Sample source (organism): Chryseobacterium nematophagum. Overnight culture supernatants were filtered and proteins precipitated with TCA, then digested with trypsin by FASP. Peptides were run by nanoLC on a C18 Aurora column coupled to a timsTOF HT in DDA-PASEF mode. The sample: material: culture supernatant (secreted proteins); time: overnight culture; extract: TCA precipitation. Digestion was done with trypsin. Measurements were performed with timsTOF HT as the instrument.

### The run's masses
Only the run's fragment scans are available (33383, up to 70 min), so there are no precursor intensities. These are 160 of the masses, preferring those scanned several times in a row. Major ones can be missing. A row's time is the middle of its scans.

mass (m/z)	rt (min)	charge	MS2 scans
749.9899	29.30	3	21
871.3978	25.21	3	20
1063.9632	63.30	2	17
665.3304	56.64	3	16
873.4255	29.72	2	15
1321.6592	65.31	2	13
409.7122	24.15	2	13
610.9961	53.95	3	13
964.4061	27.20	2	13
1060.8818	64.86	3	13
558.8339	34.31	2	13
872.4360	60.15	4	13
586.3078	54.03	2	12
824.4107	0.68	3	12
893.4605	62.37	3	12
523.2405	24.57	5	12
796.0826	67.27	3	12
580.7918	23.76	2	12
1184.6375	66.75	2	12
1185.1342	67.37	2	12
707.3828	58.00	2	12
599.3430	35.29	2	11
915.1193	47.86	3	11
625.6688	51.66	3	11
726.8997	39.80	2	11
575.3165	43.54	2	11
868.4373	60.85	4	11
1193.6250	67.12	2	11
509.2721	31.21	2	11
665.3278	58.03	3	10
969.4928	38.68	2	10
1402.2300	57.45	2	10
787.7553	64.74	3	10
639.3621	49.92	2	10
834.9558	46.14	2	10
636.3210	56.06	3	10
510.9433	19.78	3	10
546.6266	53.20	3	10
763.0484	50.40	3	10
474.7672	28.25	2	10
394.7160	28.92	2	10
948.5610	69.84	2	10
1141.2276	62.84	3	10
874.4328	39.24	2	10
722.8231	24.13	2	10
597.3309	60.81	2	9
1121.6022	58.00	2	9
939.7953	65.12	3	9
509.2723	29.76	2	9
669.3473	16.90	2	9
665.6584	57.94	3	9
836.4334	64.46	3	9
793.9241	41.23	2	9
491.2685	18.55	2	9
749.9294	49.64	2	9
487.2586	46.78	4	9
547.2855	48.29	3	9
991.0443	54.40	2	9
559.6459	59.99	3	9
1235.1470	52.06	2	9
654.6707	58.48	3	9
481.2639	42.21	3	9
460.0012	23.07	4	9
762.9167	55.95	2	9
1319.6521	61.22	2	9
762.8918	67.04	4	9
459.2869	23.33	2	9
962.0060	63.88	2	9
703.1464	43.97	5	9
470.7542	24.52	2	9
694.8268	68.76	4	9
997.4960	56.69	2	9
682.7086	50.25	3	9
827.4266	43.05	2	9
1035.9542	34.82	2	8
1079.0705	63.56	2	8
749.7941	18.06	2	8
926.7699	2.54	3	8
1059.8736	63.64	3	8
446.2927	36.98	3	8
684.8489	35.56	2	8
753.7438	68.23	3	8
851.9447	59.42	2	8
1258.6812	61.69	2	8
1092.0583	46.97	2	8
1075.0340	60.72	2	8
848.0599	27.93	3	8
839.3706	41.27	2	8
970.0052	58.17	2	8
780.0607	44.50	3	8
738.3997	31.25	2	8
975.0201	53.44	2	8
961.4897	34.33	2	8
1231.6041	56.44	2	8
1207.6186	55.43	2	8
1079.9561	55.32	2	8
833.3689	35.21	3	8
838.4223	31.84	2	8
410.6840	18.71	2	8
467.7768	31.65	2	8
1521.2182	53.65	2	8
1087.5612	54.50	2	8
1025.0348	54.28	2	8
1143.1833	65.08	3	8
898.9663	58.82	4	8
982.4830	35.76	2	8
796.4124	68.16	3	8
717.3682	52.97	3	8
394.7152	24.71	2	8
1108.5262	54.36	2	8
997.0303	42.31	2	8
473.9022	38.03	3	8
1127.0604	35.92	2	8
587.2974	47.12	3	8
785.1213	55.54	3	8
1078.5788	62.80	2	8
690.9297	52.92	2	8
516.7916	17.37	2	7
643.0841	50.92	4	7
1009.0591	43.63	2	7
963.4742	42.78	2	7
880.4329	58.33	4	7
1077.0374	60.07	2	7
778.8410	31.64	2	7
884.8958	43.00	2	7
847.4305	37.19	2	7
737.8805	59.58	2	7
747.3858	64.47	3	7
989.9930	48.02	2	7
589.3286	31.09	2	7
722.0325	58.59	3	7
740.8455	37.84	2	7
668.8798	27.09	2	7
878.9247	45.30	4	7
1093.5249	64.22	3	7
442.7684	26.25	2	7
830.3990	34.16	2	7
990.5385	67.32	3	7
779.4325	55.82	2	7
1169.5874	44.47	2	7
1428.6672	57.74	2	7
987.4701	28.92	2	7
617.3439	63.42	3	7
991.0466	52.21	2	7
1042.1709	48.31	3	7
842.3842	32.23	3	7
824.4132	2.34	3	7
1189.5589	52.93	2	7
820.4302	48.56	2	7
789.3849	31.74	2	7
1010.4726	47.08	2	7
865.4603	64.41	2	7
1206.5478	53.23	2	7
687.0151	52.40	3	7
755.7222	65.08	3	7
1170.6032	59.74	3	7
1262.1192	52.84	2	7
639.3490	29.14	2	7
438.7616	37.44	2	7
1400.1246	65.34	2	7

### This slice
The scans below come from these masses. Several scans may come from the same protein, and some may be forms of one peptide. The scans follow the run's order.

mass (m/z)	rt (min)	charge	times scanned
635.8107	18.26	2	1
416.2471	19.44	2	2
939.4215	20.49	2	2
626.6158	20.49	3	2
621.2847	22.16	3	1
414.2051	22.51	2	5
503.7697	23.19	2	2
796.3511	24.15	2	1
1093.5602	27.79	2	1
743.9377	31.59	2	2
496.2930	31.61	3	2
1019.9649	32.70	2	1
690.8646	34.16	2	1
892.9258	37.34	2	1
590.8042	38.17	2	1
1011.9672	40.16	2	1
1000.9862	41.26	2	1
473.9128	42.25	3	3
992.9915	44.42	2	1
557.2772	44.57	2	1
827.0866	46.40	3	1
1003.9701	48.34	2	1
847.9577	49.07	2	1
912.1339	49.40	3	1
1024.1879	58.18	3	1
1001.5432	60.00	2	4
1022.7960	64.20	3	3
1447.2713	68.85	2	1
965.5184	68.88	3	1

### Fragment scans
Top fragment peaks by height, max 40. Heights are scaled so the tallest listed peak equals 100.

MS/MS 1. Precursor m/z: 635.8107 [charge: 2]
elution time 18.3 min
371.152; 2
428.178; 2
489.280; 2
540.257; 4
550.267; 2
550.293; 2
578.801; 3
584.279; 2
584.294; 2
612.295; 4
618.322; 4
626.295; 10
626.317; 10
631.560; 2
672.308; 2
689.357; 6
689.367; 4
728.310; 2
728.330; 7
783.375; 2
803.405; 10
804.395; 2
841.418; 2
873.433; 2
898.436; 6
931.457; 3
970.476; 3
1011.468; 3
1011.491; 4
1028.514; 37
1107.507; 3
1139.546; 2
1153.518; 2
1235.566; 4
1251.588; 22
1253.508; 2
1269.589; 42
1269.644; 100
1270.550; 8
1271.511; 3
Fragment matches:
y_4 489.280
y_5 618.322
y_6 689.357
y_7 803.405
y_8 931.457
y_9 1028.514
y_9-17 1011.491
Possible peptides:
1) QNPQNAESINR - 99%
Protein: Aminopeptidase N (D1632_07385, A0A3M7LBM9)

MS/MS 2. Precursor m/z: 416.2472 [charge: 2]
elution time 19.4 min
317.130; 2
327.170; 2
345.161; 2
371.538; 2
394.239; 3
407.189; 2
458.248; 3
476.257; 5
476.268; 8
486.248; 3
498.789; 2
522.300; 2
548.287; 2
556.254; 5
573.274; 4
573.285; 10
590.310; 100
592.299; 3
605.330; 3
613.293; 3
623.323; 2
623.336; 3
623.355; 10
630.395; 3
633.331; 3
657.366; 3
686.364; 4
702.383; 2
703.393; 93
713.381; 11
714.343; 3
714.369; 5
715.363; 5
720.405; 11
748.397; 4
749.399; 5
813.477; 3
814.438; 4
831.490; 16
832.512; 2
Fragment matches:
y_4 476.268
y_5 590.310
y_6 703.393
b_6 657.366
y_5-17 573.285
y_6-17 686.364
p 831.490
int. NMV 345.161
Possible peptides:
1) KLNMVAR - 90%
Protein: Flavin reductase family protein (D1631_15145, A0A3M7TJH5)

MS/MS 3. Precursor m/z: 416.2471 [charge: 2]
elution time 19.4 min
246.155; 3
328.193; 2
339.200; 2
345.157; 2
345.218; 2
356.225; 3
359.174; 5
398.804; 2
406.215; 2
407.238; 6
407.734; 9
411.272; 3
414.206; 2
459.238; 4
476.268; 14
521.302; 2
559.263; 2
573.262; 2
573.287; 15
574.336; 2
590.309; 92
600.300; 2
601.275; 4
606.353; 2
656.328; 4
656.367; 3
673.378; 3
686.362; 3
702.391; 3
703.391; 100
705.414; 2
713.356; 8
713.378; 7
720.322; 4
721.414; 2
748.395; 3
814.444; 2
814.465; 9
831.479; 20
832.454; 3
The same precursor as scan 2 and at about the same time. Recurring here: that scan's y_4, y_5 and y_6.
Fragment matches:
y_2 246.155
y_4 476.268
y_5 590.309
y_6 703.391
b_3 356.225
y_3-17 328.193
y_4-17 459.238
y_5-17 573.287
y_6-17 686.362
b_3-17 339.200
p-18^2 407.238
p-17^2 407.734
int. NMV 345.157
int. LNM 359.174
Possible peptides:
1) KLNMVAR - 98%
Protein: Flavin reductase family protein (D1631_15145, A0A3M7TJH5)

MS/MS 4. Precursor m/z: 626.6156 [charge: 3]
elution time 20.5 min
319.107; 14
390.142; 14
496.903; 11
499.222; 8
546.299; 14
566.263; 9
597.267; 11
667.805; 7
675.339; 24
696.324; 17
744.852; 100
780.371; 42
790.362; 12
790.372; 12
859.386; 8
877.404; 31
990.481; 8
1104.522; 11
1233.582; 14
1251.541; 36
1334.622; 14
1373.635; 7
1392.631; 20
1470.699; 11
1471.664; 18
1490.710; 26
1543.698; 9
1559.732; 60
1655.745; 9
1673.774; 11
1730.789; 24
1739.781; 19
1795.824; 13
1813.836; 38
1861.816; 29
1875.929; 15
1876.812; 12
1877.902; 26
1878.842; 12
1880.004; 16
Fragment matches:
y_4 546.299
y_5 675.339
y_6 790.372
y_7 877.404
y_8 990.481
y_9 1104.522
y_10 1233.582
y_11 1334.622
y_11^2 667.805
y_12^2 696.324
y_13^2 744.852
y_14 1559.732
y_14^2 780.371
y_15 1673.774
y_16 1730.789
b_3 319.107
b_4 390.142
y_7-18 859.386
y_12-18 1373.635
y_13-18 1470.699
y_13-17 1471.664
y_15-18 1655.745
Possible peptides:
1) M[+15.9949]GNAPGTENLSDEEKNR - 99%
Protein: VOC family protein (D1632_12815, A0A3M7L8F0)

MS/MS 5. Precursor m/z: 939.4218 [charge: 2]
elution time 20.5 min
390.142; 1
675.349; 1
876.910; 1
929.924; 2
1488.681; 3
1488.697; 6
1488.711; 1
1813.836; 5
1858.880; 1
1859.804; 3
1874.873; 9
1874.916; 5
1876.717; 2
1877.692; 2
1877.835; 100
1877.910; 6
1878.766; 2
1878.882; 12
Fragment matches:
y_5 675.349
y_13 1488.697
b_4 390.142
p 1877.835
Possible peptides:
1) M[+15.9949]GNAPGTENLSDEEKNR - 60%
2) anything else - 40%
Protein: VOC family protein (D1632_12815, A0A3M7L8F0), if the peptide is right

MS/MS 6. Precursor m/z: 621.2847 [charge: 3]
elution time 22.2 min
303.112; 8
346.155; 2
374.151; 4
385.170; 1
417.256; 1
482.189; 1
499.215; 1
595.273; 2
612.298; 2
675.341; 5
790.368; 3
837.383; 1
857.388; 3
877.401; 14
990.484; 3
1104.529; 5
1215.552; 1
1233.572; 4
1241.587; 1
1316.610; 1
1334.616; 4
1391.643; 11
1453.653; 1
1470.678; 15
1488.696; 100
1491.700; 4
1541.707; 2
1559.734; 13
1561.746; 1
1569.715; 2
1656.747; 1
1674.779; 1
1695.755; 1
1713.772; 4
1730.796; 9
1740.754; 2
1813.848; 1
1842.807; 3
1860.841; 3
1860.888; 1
Compared with scan 4, this peptide measures about 15.99 Da lighter. Shared peaks include that scan's y_6, y_7, y_8, y_9, y_10, y_11, y_14 and y_16. Shifted by that mass: that scan's b_3 to 303.112, b_4 to 374.151.
Fragment matches:
y_3 417.256
y_5 675.341
y_6 790.368
y_7 877.401
y_8 990.484
y_9 1104.529
y_10 1233.572
y_11 1334.616
y_12 1391.643
y_13 1488.696
y_14 1559.734
y_15^2 837.383
y_16 1730.796
b_3 303.112
b_4 374.151
y_10-18 1215.552
y_11-18 1316.610
y_13-18 1470.678
y_14-18 1541.707
y_15-17 1656.747
y_16-17 1713.772
y_16-17^2 857.388
a_4 346.155
int. PGTE 385.170
int. PGTEN 499.215
int. PGTENL 612.298
Possible peptides:
1) MGNAPGTENLSDEEKNR - 99%
Protein: VOC family protein (D1632_12815, A0A3M7L8F0)

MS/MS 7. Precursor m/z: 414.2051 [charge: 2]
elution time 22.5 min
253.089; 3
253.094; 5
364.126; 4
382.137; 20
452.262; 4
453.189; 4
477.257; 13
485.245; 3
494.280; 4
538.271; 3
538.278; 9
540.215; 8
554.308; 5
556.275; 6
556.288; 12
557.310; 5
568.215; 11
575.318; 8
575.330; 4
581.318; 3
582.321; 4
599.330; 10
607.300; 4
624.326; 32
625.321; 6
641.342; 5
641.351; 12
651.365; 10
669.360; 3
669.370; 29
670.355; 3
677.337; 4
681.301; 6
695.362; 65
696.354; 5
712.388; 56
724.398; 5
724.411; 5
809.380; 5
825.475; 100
Fragment matches: none made
Possible peptides: unassigned

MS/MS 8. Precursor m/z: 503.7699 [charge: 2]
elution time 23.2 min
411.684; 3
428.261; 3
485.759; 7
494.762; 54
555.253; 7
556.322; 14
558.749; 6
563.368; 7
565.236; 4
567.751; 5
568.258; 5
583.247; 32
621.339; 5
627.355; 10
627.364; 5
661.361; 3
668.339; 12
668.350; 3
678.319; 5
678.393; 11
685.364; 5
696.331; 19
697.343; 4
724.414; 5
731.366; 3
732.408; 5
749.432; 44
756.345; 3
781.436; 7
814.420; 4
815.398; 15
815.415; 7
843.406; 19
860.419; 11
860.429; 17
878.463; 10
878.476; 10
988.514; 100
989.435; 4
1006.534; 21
Fragment matches:
y_4 563.368
y_5 678.393
y_6 749.432
y_7 878.476
b_7 860.429
y_6-17 732.408
b_5-17 583.247
b_6-17 696.331
b_7-17 843.406
p-18^2 494.762
p 1006.534
Possible peptides:
1) QEADRLFK - 99%
Protein: VOC family protein (D1632_12815, A0A3M7L8F0)

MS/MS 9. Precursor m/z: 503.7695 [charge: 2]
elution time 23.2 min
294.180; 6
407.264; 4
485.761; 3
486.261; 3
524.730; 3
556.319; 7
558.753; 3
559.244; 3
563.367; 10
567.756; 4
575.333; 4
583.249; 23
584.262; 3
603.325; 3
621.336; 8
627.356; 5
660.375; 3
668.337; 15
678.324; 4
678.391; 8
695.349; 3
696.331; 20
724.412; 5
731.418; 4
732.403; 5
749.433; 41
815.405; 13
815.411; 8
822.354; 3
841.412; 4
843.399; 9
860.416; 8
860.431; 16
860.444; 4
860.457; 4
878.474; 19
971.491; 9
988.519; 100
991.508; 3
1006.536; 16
The same precursor as scan 8 and at about the same time. The peaks in common include scan 8's b_7, y_4, y_5, y_6 and y_7.
Fragment matches:
y_2 294.180
y_3 407.264
y_4 563.367
y_5 678.391
y_6 749.433
y_7 878.474
b_7 860.431
y_5-18 660.375
y_6-18 731.418
y_6-17 732.403
y_7-18 860.457
b_5-17 583.249
b_6-18 695.349
b_6-17 696.331
b_7-17 843.399
p 1006.536
Possible peptides:
1) QEADRLFK - 99%
Protein: VOC family protein (D1632_12815, A0A3M7L8F0)

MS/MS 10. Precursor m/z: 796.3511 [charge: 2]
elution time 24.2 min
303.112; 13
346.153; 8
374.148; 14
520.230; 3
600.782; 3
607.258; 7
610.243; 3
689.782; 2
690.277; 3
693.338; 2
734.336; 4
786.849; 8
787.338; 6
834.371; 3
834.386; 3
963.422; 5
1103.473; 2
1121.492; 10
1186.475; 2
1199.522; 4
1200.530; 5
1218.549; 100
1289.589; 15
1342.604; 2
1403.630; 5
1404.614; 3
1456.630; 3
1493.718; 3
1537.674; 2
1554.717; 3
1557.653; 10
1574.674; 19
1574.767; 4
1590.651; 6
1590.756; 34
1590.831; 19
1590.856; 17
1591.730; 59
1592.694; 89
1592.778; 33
Against scan 6, the neutral mass is about 270.14 Da lighter. Shared peaks include that scan's b_3 and b_4. Moved by the same mass: scan 6's y_6 to 520.230 (y_4 here), y_7 to 607.258 (y_5 here), y_9 to 834.386 (y_7 here), y_10 to 963.422 (y_8 here), y_12 to 1121.492 (y_10 here).
Fragment matches:
y_4 520.230
y_5 607.258
y_7 834.386
y_8 963.422
y_10 1121.492
y_11 1218.549
y_12 1289.589
y_13 1403.630
b_3 303.112
b_4 374.148
y_10-18 1103.473
y_11-18 1200.530
a_4 346.153
p-18^2 787.338
Possible peptides:
1) MGNAPGTENLSDEEK - 99%
Protein: VOC family protein (D1632_12815, A0A3M7L8F0)

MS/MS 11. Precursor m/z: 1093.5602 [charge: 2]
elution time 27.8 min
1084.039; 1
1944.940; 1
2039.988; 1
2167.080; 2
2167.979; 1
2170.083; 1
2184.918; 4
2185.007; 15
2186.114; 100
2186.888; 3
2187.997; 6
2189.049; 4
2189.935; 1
Fragment matches:
y_16 1944.940
b_17 2039.988
p 2186.114
Possible peptides:
1) KIHIKEDYLNEEGNLDQK - 60%
2) anything else - 40%
Protein: Flavin reductase family protein (D1631_15145, A0A3M7TJH5), if the peptide is right

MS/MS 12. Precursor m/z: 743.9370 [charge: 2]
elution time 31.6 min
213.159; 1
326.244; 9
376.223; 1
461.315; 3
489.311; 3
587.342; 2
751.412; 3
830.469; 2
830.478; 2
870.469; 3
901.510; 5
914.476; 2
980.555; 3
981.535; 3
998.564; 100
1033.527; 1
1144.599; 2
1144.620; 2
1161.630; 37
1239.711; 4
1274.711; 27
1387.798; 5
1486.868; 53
Fragment matches:
y_5 587.342
y_7 830.469
y_8 901.510
y_9 998.564
y_10 1161.630
y_11 1274.711
y_12 1387.798
b_2 213.159
b_3 326.244
b_4 489.311
b_11 1239.711
y_9-17 981.535
y_10-17 1144.599
b_9-17 980.555
a_4 461.315
p 1486.868
Possible peptides:
1) VIIYPASRPLETK - 99%
Protein: ABC transporter ATPase (D1632_01070, A0A3M7LET6)

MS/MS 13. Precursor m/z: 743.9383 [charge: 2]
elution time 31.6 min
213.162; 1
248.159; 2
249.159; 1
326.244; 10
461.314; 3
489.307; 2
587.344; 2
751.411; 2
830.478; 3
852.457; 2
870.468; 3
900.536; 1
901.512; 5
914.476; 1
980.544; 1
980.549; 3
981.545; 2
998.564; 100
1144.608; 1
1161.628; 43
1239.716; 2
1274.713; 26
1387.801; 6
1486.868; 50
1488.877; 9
Same precursor as scan 12 and at about the same time. The peaks in common include scan 12's b_11, y_5, y_7, y_8, y_9, y_10, y_11 and y_12.
Fragment matches:
y_2 248.159
y_5 587.344
y_7 830.478
y_8 901.512
y_9 998.564
y_10 1161.628
y_11 1274.713
y_12 1387.801
b_2 213.162
b_3 326.244
b_4 489.307
b_8 900.536
b_11 1239.716
y_9-17 981.545
y_10-17 1144.608
b_9-17 980.549
a_4 461.314
p 1486.868
Possible peptides:
1) VIIYPASRPLETK - 99%
Protein: ABC transporter ATPase (D1632_01070, A0A3M7LET6)

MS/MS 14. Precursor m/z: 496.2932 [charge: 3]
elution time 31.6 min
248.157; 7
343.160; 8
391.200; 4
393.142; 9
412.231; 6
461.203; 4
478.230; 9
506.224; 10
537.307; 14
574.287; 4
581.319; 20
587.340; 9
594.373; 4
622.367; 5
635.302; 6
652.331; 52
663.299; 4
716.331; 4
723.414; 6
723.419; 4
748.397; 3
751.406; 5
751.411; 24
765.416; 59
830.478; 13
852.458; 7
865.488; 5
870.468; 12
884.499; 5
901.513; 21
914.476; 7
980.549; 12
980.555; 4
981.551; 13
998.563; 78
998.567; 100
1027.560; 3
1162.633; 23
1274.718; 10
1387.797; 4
The same neutral mass as scan 12, at another charge and at about the same time. Recurring here: that scan's y_5, y_7, y_8, y_9, y_11 and y_12.
Fragment matches:
y_2 248.157
y_5 587.340
y_7 830.478
y_8 901.513
y_9 998.563
y_10^2 581.319
y_11 1274.718
y_12 1387.797
b_9-17 980.555
int. PASR 412.231
int. PASRPL 622.367
Possible peptides:
1) VIIYPASRPLETK - 99%
Protein: ABC transporter ATPase (D1632_01070, A0A3M7LET6)

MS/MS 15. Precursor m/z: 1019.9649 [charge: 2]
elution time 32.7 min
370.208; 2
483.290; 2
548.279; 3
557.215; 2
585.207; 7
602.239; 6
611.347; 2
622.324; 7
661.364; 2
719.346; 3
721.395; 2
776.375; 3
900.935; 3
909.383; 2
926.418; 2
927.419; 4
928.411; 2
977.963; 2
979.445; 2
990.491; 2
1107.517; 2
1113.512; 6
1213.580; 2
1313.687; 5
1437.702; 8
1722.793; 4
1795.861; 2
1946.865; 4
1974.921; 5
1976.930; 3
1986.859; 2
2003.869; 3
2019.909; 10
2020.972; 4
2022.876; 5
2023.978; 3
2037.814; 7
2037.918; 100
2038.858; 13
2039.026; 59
Fragment matches:
y_5 622.324
y_6 721.395
y_9 1113.512
y_12 1437.702
y_12^2 719.346
y_13^2 776.375
y_15 1722.793
y_16^2 927.419
b_6 602.239
b_9 926.418
b_6-17 585.207
b_9-17 909.383
Possible peptides:
1) GQMGNNPQVNM[+15.9949]MVSQM[+15.9949]LK - 50%
2) GQMGNNPQVNMM[+15.9949]VSQM[+15.9949]LK - 40%
Positional isomers that this scan does not fully resolve.
Protein: Aminopeptidase N (D1632_07385, A0A3M7LBM9)

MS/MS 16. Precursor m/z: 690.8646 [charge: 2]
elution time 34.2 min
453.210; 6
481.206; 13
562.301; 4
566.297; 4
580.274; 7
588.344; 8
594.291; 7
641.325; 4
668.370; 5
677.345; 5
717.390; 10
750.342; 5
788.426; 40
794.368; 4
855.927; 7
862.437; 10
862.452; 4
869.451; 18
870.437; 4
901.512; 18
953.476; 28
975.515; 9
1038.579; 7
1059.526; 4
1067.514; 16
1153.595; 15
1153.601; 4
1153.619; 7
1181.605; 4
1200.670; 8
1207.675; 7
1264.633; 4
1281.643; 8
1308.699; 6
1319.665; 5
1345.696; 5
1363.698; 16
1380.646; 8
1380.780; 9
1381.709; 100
Fragment matches: none made
Possible peptides: unknown

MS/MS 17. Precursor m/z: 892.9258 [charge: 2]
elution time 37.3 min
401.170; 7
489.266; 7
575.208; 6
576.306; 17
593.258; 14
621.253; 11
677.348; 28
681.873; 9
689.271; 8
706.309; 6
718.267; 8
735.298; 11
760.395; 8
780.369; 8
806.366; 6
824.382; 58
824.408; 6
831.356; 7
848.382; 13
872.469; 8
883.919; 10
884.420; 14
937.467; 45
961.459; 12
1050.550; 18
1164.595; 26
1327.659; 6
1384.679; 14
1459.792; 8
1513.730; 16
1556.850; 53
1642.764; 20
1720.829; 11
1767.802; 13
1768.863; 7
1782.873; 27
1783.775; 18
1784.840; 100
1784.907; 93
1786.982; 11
Fragment matches:
y_4 489.266
y_5 576.306
y_6 677.348
y_7 824.382
y_8 937.467
y_9 1050.550
y_10 1164.595
y_11 1327.659
y_12 1384.679
y_13 1513.730
y_14 1642.764
b_4 401.170
b_6 621.253
b_7 735.298
b_8 848.382
b_9 961.459
y_7-18 806.366
b_7-17 718.267
b_8-17 831.356
a_6 593.258
p-18^2 883.919
p-17^2 884.420
p 1784.840
Possible peptides:
1) AAEEGYNLIM[+15.9949]TSDNLK - 99%
Protein: Aminopeptidase N (D1632_07385, A0A3M7LBM9)

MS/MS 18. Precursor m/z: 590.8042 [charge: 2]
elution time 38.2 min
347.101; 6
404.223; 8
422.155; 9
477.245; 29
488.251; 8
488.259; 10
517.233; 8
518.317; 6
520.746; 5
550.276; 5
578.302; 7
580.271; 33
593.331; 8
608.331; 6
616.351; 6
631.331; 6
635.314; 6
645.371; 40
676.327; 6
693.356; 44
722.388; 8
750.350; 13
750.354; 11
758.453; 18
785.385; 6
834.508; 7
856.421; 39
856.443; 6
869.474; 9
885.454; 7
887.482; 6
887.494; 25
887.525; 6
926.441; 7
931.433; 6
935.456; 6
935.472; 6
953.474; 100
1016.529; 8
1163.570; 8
Fragment matches:
y_5 580.271
y_6 693.356
y_7 856.421
y_8 953.474
y_8^2 477.245
b_4 488.251
y_6-17 676.327
y_8-18 935.456
int. PYLNFD 750.350
Possible peptides:
1) LNPYLNFDGK - 90%
Protein: VOC family protein (D1632_12815, A0A3M7L8F0)

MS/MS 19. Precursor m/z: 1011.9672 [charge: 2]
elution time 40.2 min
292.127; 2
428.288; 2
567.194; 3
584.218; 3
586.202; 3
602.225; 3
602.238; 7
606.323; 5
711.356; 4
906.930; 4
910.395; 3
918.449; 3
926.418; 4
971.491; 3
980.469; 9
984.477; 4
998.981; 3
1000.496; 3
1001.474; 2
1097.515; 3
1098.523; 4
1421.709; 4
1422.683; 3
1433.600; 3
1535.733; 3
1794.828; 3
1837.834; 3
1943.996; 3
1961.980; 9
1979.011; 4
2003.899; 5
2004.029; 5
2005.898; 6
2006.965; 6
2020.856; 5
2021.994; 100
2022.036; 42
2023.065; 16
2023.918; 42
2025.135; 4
Fragment matches:
y_5 606.323
y_9 1097.515
y_12 1421.709
y_12^2 711.356
y_13 1535.733
y_16 1837.834
b_6 602.238
b_9 926.418
b_6-18 584.218
y_9 13C 1098.523
Possible peptides:
1) GQMGNNPQVNM[+15.9949]MVSQMLK - 55%
2) GQMGNNPQVNMM[+15.9949]VSQMLK - 35%
Positional isomers that this scan does not fully resolve.
Protein: Aminopeptidase N (D1632_07385, A0A3M7LBM9)

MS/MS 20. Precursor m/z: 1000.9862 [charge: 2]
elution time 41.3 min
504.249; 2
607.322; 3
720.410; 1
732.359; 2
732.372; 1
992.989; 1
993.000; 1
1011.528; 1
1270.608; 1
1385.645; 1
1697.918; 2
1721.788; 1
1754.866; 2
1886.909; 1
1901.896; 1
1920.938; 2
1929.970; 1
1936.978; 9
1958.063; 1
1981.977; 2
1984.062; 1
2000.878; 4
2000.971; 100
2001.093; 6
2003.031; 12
Fragment matches:
y_5 607.322
y_6 720.410
y_8 1011.528
y_14 1754.866
y_15 1901.896
b_4 504.249
b_6 732.359
p 2000.971
Possible peptides:
1) VM[+15.9949]KEIDEEYQLGLFDR - 90%
Protein: ABC transporter ATPase (D1632_01070, A0A3M7LET6)

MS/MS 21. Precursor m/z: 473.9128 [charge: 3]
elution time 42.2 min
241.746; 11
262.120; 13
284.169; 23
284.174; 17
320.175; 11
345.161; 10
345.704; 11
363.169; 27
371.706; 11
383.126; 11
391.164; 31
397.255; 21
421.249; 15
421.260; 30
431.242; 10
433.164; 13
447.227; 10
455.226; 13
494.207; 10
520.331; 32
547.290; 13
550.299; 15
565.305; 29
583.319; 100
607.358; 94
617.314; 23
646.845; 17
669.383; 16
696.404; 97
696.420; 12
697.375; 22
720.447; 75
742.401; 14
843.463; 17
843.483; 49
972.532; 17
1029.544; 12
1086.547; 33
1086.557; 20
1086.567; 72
Fragment matches:
y_2 284.174
y_3 397.255
y_5 583.319
y_6 696.404
y_7 843.463
y_8 972.532
y_9 1029.544
y_10 1086.557
y_11^2 617.314
y_5-18 565.305
int. FGG 262.120
int. FGGE 391.164
Possible peptides:
1) SVFGGEFLGEIHK - 99%
Protein: VOC family protein (D1632_12815, A0A3M7L8F0)

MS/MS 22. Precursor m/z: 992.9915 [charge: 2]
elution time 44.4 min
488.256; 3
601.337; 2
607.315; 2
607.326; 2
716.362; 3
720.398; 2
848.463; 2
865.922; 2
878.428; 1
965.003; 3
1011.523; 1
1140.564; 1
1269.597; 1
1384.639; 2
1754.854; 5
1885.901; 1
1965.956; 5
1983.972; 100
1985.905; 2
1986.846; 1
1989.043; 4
Relative to scan 20, the neutral mass is about 15.99 Da lighter. Shared peaks include that scan's y_5, y_6, y_8 and y_14. Moved by the same mass: that scan's b_4 to 488.256, b_6 to 716.362, y_15 to 1885.901.
Fragment matches:
y_5 607.315
y_6 720.398
y_7 848.463
y_8 1011.523
y_9 1140.564
y_10 1269.597
y_11 1384.639
y_14 1754.854
y_15 1885.901
b_4 488.256
b_5 601.337
b_6 716.362
Possible peptides:
1) VMKEIDEEYQLGLFDR - 99%
Protein: ABC transporter ATPase (D1632_01070, A0A3M7LET6)

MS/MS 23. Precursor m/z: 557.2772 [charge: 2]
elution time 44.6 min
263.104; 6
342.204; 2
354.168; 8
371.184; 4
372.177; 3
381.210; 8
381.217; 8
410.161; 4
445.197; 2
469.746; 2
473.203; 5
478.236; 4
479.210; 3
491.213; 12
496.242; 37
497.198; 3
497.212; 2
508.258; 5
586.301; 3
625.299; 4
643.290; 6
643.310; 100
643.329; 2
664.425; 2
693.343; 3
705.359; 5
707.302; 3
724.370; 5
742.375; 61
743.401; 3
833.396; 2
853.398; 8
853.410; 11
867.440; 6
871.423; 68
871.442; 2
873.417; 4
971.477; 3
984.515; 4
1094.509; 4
Fragment matches:
y_3 381.217
y_4 496.242
y_5 643.310
y_6 742.375
y_7 871.423
y_8 984.515
b_3 372.177
y_4-18 478.236
y_4-17 479.210
y_5-18 625.299
y_6-18 724.370
y_7-18 853.410
b_3-18 354.168
int. FD 263.104
int. IEV 342.204
int. EVFD 491.213
Possible peptides:
1) EIEVFDFSK - 99%
Protein: ABC transporter ATPase (D1632_01070, A0A3M7LET6)

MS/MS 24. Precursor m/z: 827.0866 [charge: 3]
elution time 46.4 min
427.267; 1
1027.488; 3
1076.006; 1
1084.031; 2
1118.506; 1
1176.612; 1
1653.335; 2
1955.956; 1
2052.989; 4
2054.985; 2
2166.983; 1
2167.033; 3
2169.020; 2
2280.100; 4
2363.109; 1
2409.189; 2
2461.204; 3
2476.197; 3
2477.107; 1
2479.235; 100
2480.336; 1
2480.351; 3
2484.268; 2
Fragment matches:
y_9 1118.506
y_16 1955.956
y_17 2052.989
y_18 2167.033
y_18^2 1084.031
y_19 2280.100
b_4 427.267
b_10 1176.612
p 2479.235
Possible peptides:
1) AKLNPYLNFDGKAEEAFNFYK - 90%
Protein: VOC family protein (D1632_12815, A0A3M7L8F0)

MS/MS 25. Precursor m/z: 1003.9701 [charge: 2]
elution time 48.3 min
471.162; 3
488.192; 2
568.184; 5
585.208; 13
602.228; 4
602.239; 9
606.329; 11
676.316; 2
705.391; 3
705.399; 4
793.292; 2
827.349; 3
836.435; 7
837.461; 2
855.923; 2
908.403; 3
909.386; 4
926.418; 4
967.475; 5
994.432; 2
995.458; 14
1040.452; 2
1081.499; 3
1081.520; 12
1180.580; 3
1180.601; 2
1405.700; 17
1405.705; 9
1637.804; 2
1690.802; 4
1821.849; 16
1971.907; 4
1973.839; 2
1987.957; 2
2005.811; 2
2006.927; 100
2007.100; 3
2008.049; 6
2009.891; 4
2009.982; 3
Fragment matches:
y_5 606.329
y_6 705.399
y_7 836.435
y_8 967.475
y_9 1081.520
y_10 1180.580
y_12 1405.700
y_15 1690.802
y_16 1821.849
b_5 488.192
b_6 602.239
b_8 827.349
b_9 926.418
b_10 1040.452
b_5-17 471.162
b_6-17 585.208
b_9-18 908.403
b_9-17 909.386
p-17^2 995.458
p 2006.927
Possible peptides:
1) GQMGNNPQVNMMVSQMLK - 99%
Protein: Aminopeptidase N (D1632_07385, A0A3M7LBM9)

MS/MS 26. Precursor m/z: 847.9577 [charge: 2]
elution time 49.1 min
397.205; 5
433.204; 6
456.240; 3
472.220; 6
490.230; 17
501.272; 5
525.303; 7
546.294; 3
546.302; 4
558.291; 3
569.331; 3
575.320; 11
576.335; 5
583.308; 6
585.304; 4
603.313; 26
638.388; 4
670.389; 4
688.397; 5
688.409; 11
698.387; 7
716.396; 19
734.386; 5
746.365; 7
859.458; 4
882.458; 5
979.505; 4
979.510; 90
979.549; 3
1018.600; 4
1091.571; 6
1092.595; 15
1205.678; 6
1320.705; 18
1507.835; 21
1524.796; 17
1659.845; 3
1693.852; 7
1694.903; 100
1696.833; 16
Fragment matches:
y_3 397.205
y_4 525.303
y_5 638.388
y_7 882.458
y_8 979.510
y_9 1092.595
y_10 1205.678
y_11 1320.705
y_12^2 734.386
y_13 1524.796
b_5 490.230
b_6 603.313
b_7 716.396
b_5-18 472.220
b_6-18 585.304
b_7-18 698.387
a_6 575.320
p 1694.903
int. PDEIK 583.308
Possible peptides:
1) GIGFDLLPDEIKYSK - 99%
Protein: Flavin reductase family protein (D1631_15145, A0A3M7TJH5)

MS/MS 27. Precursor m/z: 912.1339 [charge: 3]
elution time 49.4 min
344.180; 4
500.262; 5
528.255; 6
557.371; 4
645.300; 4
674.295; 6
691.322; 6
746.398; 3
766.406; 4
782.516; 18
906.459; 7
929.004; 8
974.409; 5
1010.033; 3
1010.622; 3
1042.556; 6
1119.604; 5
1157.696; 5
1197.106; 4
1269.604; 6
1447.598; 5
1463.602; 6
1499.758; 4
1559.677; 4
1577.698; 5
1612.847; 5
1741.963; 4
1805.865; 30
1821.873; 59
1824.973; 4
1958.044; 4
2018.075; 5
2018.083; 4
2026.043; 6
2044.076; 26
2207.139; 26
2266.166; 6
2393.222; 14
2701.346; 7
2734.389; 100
Fragment matches:
y_5 557.371
y_7 782.516
y_9 1010.622
y_10 1157.696
y_15 1741.963
y_18 2044.076
y_19 2207.139
y_20 2393.222
y_20^2 1197.106
b_5 528.255
b_6 691.322
b_14 1577.698
b_6-17 674.295
b_13-17 1447.598
b_14-18 1559.677
a_5 500.262
p-17^3 906.459
p 2734.389
Possible peptides:
1) LGGNWYSTNNENNLFEVPKPLVTK - 90%
Protein: Flavin reductase family protein (D1631_15145, A0A3M7TJH5)

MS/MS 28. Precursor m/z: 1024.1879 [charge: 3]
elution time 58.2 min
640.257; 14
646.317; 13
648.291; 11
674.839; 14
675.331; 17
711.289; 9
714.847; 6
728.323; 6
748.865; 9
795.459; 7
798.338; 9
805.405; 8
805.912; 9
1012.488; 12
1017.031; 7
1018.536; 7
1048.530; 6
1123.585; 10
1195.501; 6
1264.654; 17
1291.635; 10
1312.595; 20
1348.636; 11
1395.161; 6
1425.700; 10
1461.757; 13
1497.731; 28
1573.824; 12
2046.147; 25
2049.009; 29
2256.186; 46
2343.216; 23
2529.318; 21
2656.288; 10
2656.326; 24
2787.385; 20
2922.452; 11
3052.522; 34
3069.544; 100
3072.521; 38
Fragment matches:
y_13 1291.635
y_13^2 646.317
y_14 1348.636
y_14^2 674.839
y_15 1461.757
y_23 2256.186
y_24 2343.216
y_27^2 1264.654
b_8 728.323
b_14 1312.595
b_15 1425.700
b_7-17 640.257
b_8-17 711.289
b_9-17 798.338
b_13-18 1195.501
Possible peptides:
1) QGVEEGGASPVDSVLAIIGPAGTDVSNMGSKK - 90%
Protein: Dihydrolipoamide acetyltransferase component of pyruvate dehydrogenase complex (D1632_10155, A0A3M7LB03)

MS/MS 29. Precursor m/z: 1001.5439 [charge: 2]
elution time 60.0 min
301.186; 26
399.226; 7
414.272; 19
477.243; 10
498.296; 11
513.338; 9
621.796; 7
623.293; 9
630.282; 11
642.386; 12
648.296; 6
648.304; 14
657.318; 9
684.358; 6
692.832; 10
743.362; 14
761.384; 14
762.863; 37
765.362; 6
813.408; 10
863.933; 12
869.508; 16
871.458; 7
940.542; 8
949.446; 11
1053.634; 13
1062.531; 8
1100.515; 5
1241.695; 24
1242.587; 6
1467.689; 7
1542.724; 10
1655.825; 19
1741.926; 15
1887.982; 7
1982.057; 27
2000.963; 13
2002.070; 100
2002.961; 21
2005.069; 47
Fragment matches:
y_3 301.186
y_4 414.272
y_5 513.338
y_6 642.386
y_8 869.508
y_9 940.542
y_10 1053.634
y_12 1241.695
y_17 1741.926
y_17^2 871.458
b_6 648.296
b_7 761.384
b_9 949.446
b_10 1062.531
b_6-18 630.282
b_7-18 743.362
p 2002.070
Possible peptides:
1) IFTGNDLGMLANIEVIPGK - 50%
2) IFTGNDLGMLANIEVLPGK - 50%
I/L variants: identical fragment masses.
Protein: Flavin reductase family protein (D1631_15145, A0A3M7TJH5)

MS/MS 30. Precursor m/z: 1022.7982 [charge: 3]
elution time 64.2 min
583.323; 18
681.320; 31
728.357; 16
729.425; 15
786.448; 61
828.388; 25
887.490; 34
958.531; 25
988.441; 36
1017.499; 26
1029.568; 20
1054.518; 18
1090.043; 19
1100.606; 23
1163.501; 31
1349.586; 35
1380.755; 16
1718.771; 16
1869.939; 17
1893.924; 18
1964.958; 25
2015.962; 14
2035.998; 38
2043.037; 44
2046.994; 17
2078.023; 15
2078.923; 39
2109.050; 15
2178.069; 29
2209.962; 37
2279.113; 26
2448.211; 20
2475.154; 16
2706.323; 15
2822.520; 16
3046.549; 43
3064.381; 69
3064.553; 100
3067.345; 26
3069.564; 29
Fragment matches:
y_6 681.320
y_7 828.388
y_10 1163.501
y_11 1349.586
y_17 2078.923
y_18 2209.962
b_8 728.357
b_10 988.441
Possible peptides:
1) GLSEGGNIEMPIEDQFWGDYFGSFQDK - 90%
Protein: VOC family protein (D1632_12815, A0A3M7L8F0)

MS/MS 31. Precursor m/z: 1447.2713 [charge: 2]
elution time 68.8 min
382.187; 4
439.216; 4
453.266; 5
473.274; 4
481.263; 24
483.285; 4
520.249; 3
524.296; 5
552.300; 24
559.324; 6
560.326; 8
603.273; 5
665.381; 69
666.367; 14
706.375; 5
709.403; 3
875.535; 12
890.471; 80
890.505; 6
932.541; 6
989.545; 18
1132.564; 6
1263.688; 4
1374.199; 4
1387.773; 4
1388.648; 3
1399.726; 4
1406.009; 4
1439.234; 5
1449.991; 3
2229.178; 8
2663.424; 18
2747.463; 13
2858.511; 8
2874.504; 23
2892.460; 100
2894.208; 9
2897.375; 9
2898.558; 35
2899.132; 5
Fragment matches:
y_5 559.324
y_6 706.375
y_8 890.471
y_9 989.545
y_21 2229.178
y_24^2 1263.688
y_25 2663.424
b_4 481.263
b_5 552.300
b_6 665.381
b_9 932.541
b_13 1387.773
b_26 2747.463
b_26^2 1374.199
a_4 453.266
Possible peptides:
1) VMHIALPIGNDLLMASDIVPSFGQNLK - 90%
Protein: VOC family protein (D1632_12815, A0A3M7L8F0)

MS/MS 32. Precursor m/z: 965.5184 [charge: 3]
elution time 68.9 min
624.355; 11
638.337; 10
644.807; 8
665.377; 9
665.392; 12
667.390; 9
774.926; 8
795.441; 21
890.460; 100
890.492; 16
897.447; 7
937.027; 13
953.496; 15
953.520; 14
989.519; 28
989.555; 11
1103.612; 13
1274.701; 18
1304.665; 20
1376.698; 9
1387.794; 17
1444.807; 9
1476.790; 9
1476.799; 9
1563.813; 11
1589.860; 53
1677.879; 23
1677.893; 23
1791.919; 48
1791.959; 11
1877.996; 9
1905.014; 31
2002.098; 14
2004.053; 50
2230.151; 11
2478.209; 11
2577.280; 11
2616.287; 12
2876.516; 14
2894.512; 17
Fragment matches: none made
Possible peptides: unassigned

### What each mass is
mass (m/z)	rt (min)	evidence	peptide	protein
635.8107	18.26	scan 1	QNPQNAESINR	Aminopeptidase N (A0A3M7LBM9)
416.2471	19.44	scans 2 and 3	KLNMVAR	Flavin reductase family protein (A0A3M7TJH5)
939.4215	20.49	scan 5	M[+15.9949]GNAPGTENLSDEEKNR (uncertain)	VOC family protein (A0A3M7L8F0), if the peptide is right
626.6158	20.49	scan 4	M[+15.9949]GNAPGTENLSDEEKNR	VOC family protein (A0A3M7L8F0)
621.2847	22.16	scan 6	MGNAPGTENLSDEEKNR	VOC family protein (A0A3M7L8F0)
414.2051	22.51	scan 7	unknown	-
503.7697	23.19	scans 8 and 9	QEADRLFK	VOC family protein (A0A3M7L8F0)
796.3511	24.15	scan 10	MGNAPGTENLSDEEK	VOC family protein (A0A3M7L8F0)
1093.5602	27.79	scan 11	KIHIKEDYLNEEGNLDQK (uncertain)	Flavin reductase family protein (A0A3M7TJH5), if the peptide is right
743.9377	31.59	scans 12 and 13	VIIYPASRPLETK	ABC transporter ATPase (A0A3M7LET6)
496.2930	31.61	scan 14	VIIYPASRPLETK	ABC transporter ATPase (A0A3M7LET6)
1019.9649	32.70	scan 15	GQMGNNPQVNM[+15.9949]MVSQM[+15.9949]LK (site uncertain)	Aminopeptidase N (A0A3M7LBM9)
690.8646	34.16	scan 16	unknown	-
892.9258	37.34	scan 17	AAEEGYNLIM[+15.9949]TSDNLK	Aminopeptidase N (A0A3M7LBM9)
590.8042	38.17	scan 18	LNPYLNFDGK	VOC family protein (A0A3M7L8F0)
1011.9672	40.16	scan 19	GQMGNNPQVNM[+15.9949]MVSQMLK (site uncertain)	Aminopeptidase N (A0A3M7LBM9)
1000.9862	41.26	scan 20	VM[+15.9949]KEIDEEYQLGLFDR	ABC transporter ATPase (A0A3M7LET6)
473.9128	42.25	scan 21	SVFGGEFLGEIHK	VOC family protein (A0A3M7L8F0)
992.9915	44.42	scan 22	VMKEIDEEYQLGLFDR	ABC transporter ATPase (A0A3M7LET6)
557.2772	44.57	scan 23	EIEVFDFSK	ABC transporter ATPase (A0A3M7LET6)
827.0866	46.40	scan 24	AKLNPYLNFDGKAEEAFNFYK	VOC family protein (A0A3M7L8F0)
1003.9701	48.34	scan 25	GQMGNNPQVNMMVSQMLK	Aminopeptidase N (A0A3M7LBM9)
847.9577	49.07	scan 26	GIGFDLLPDEIKYSK	Flavin reductase family protein (A0A3M7TJH5)
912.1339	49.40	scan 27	LGGNWYSTNNENNLFEVPKPLVTK	Flavin reductase family protein (A0A3M7TJH5)
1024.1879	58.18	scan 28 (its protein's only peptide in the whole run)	QGVEEGGASPVDSVLAIIGPAGTDVSNMGSKK	Dihydrolipoamide acetyltransferase component of pyruvate dehydrogenase complex (A0A3M7LB03) (rests on one peptide)
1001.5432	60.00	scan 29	IFTGNDLGMLANIEVIPGK (I or L uncertain)	Flavin reductase family protein (A0A3M7TJH5)
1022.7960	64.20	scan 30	GLSEGGNIEMPIEDQFWGDYFGSFQDK	VOC family protein (A0A3M7L8F0)
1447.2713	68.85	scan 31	VMHIALPIGNDLLMASDIVPSFGQNLK	VOC family protein (A0A3M7L8F0)
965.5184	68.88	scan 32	unknown	-

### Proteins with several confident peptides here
- Scans 1, 15, 17, 19 and 25: 3 peptides of Aminopeptidase N (D1632_07385, A0A3M7LBM9). These scans cover residues 755-770, 784-801 and 813-823 of its 836 residues.
- Scans 2, 3, 26, 27 and 29: 4 peptides of Flavin reductase family protein (D1631_15145, A0A3M7TJH5). These scans cover residues 179-243 of its 274 residues. Scan 11 may belong here too.
- Scans 4, 6, 8, 9, 10, 18, 21, 24, 30 and 31: 8 peptides of VOC family protein (D1632_12815, A0A3M7L8F0). These scans cover residues 2-79 and 94-128 of its 143 residues. Scan 5 may belong here too.
- Scans 12, 13, 14, 20, 22 and 23: 3 peptides of ABC transporter ATPase (D1632_01070, A0A3M7LET6). These scans cover residues 16-28, 85-100 and 131-139 of its 162 residues.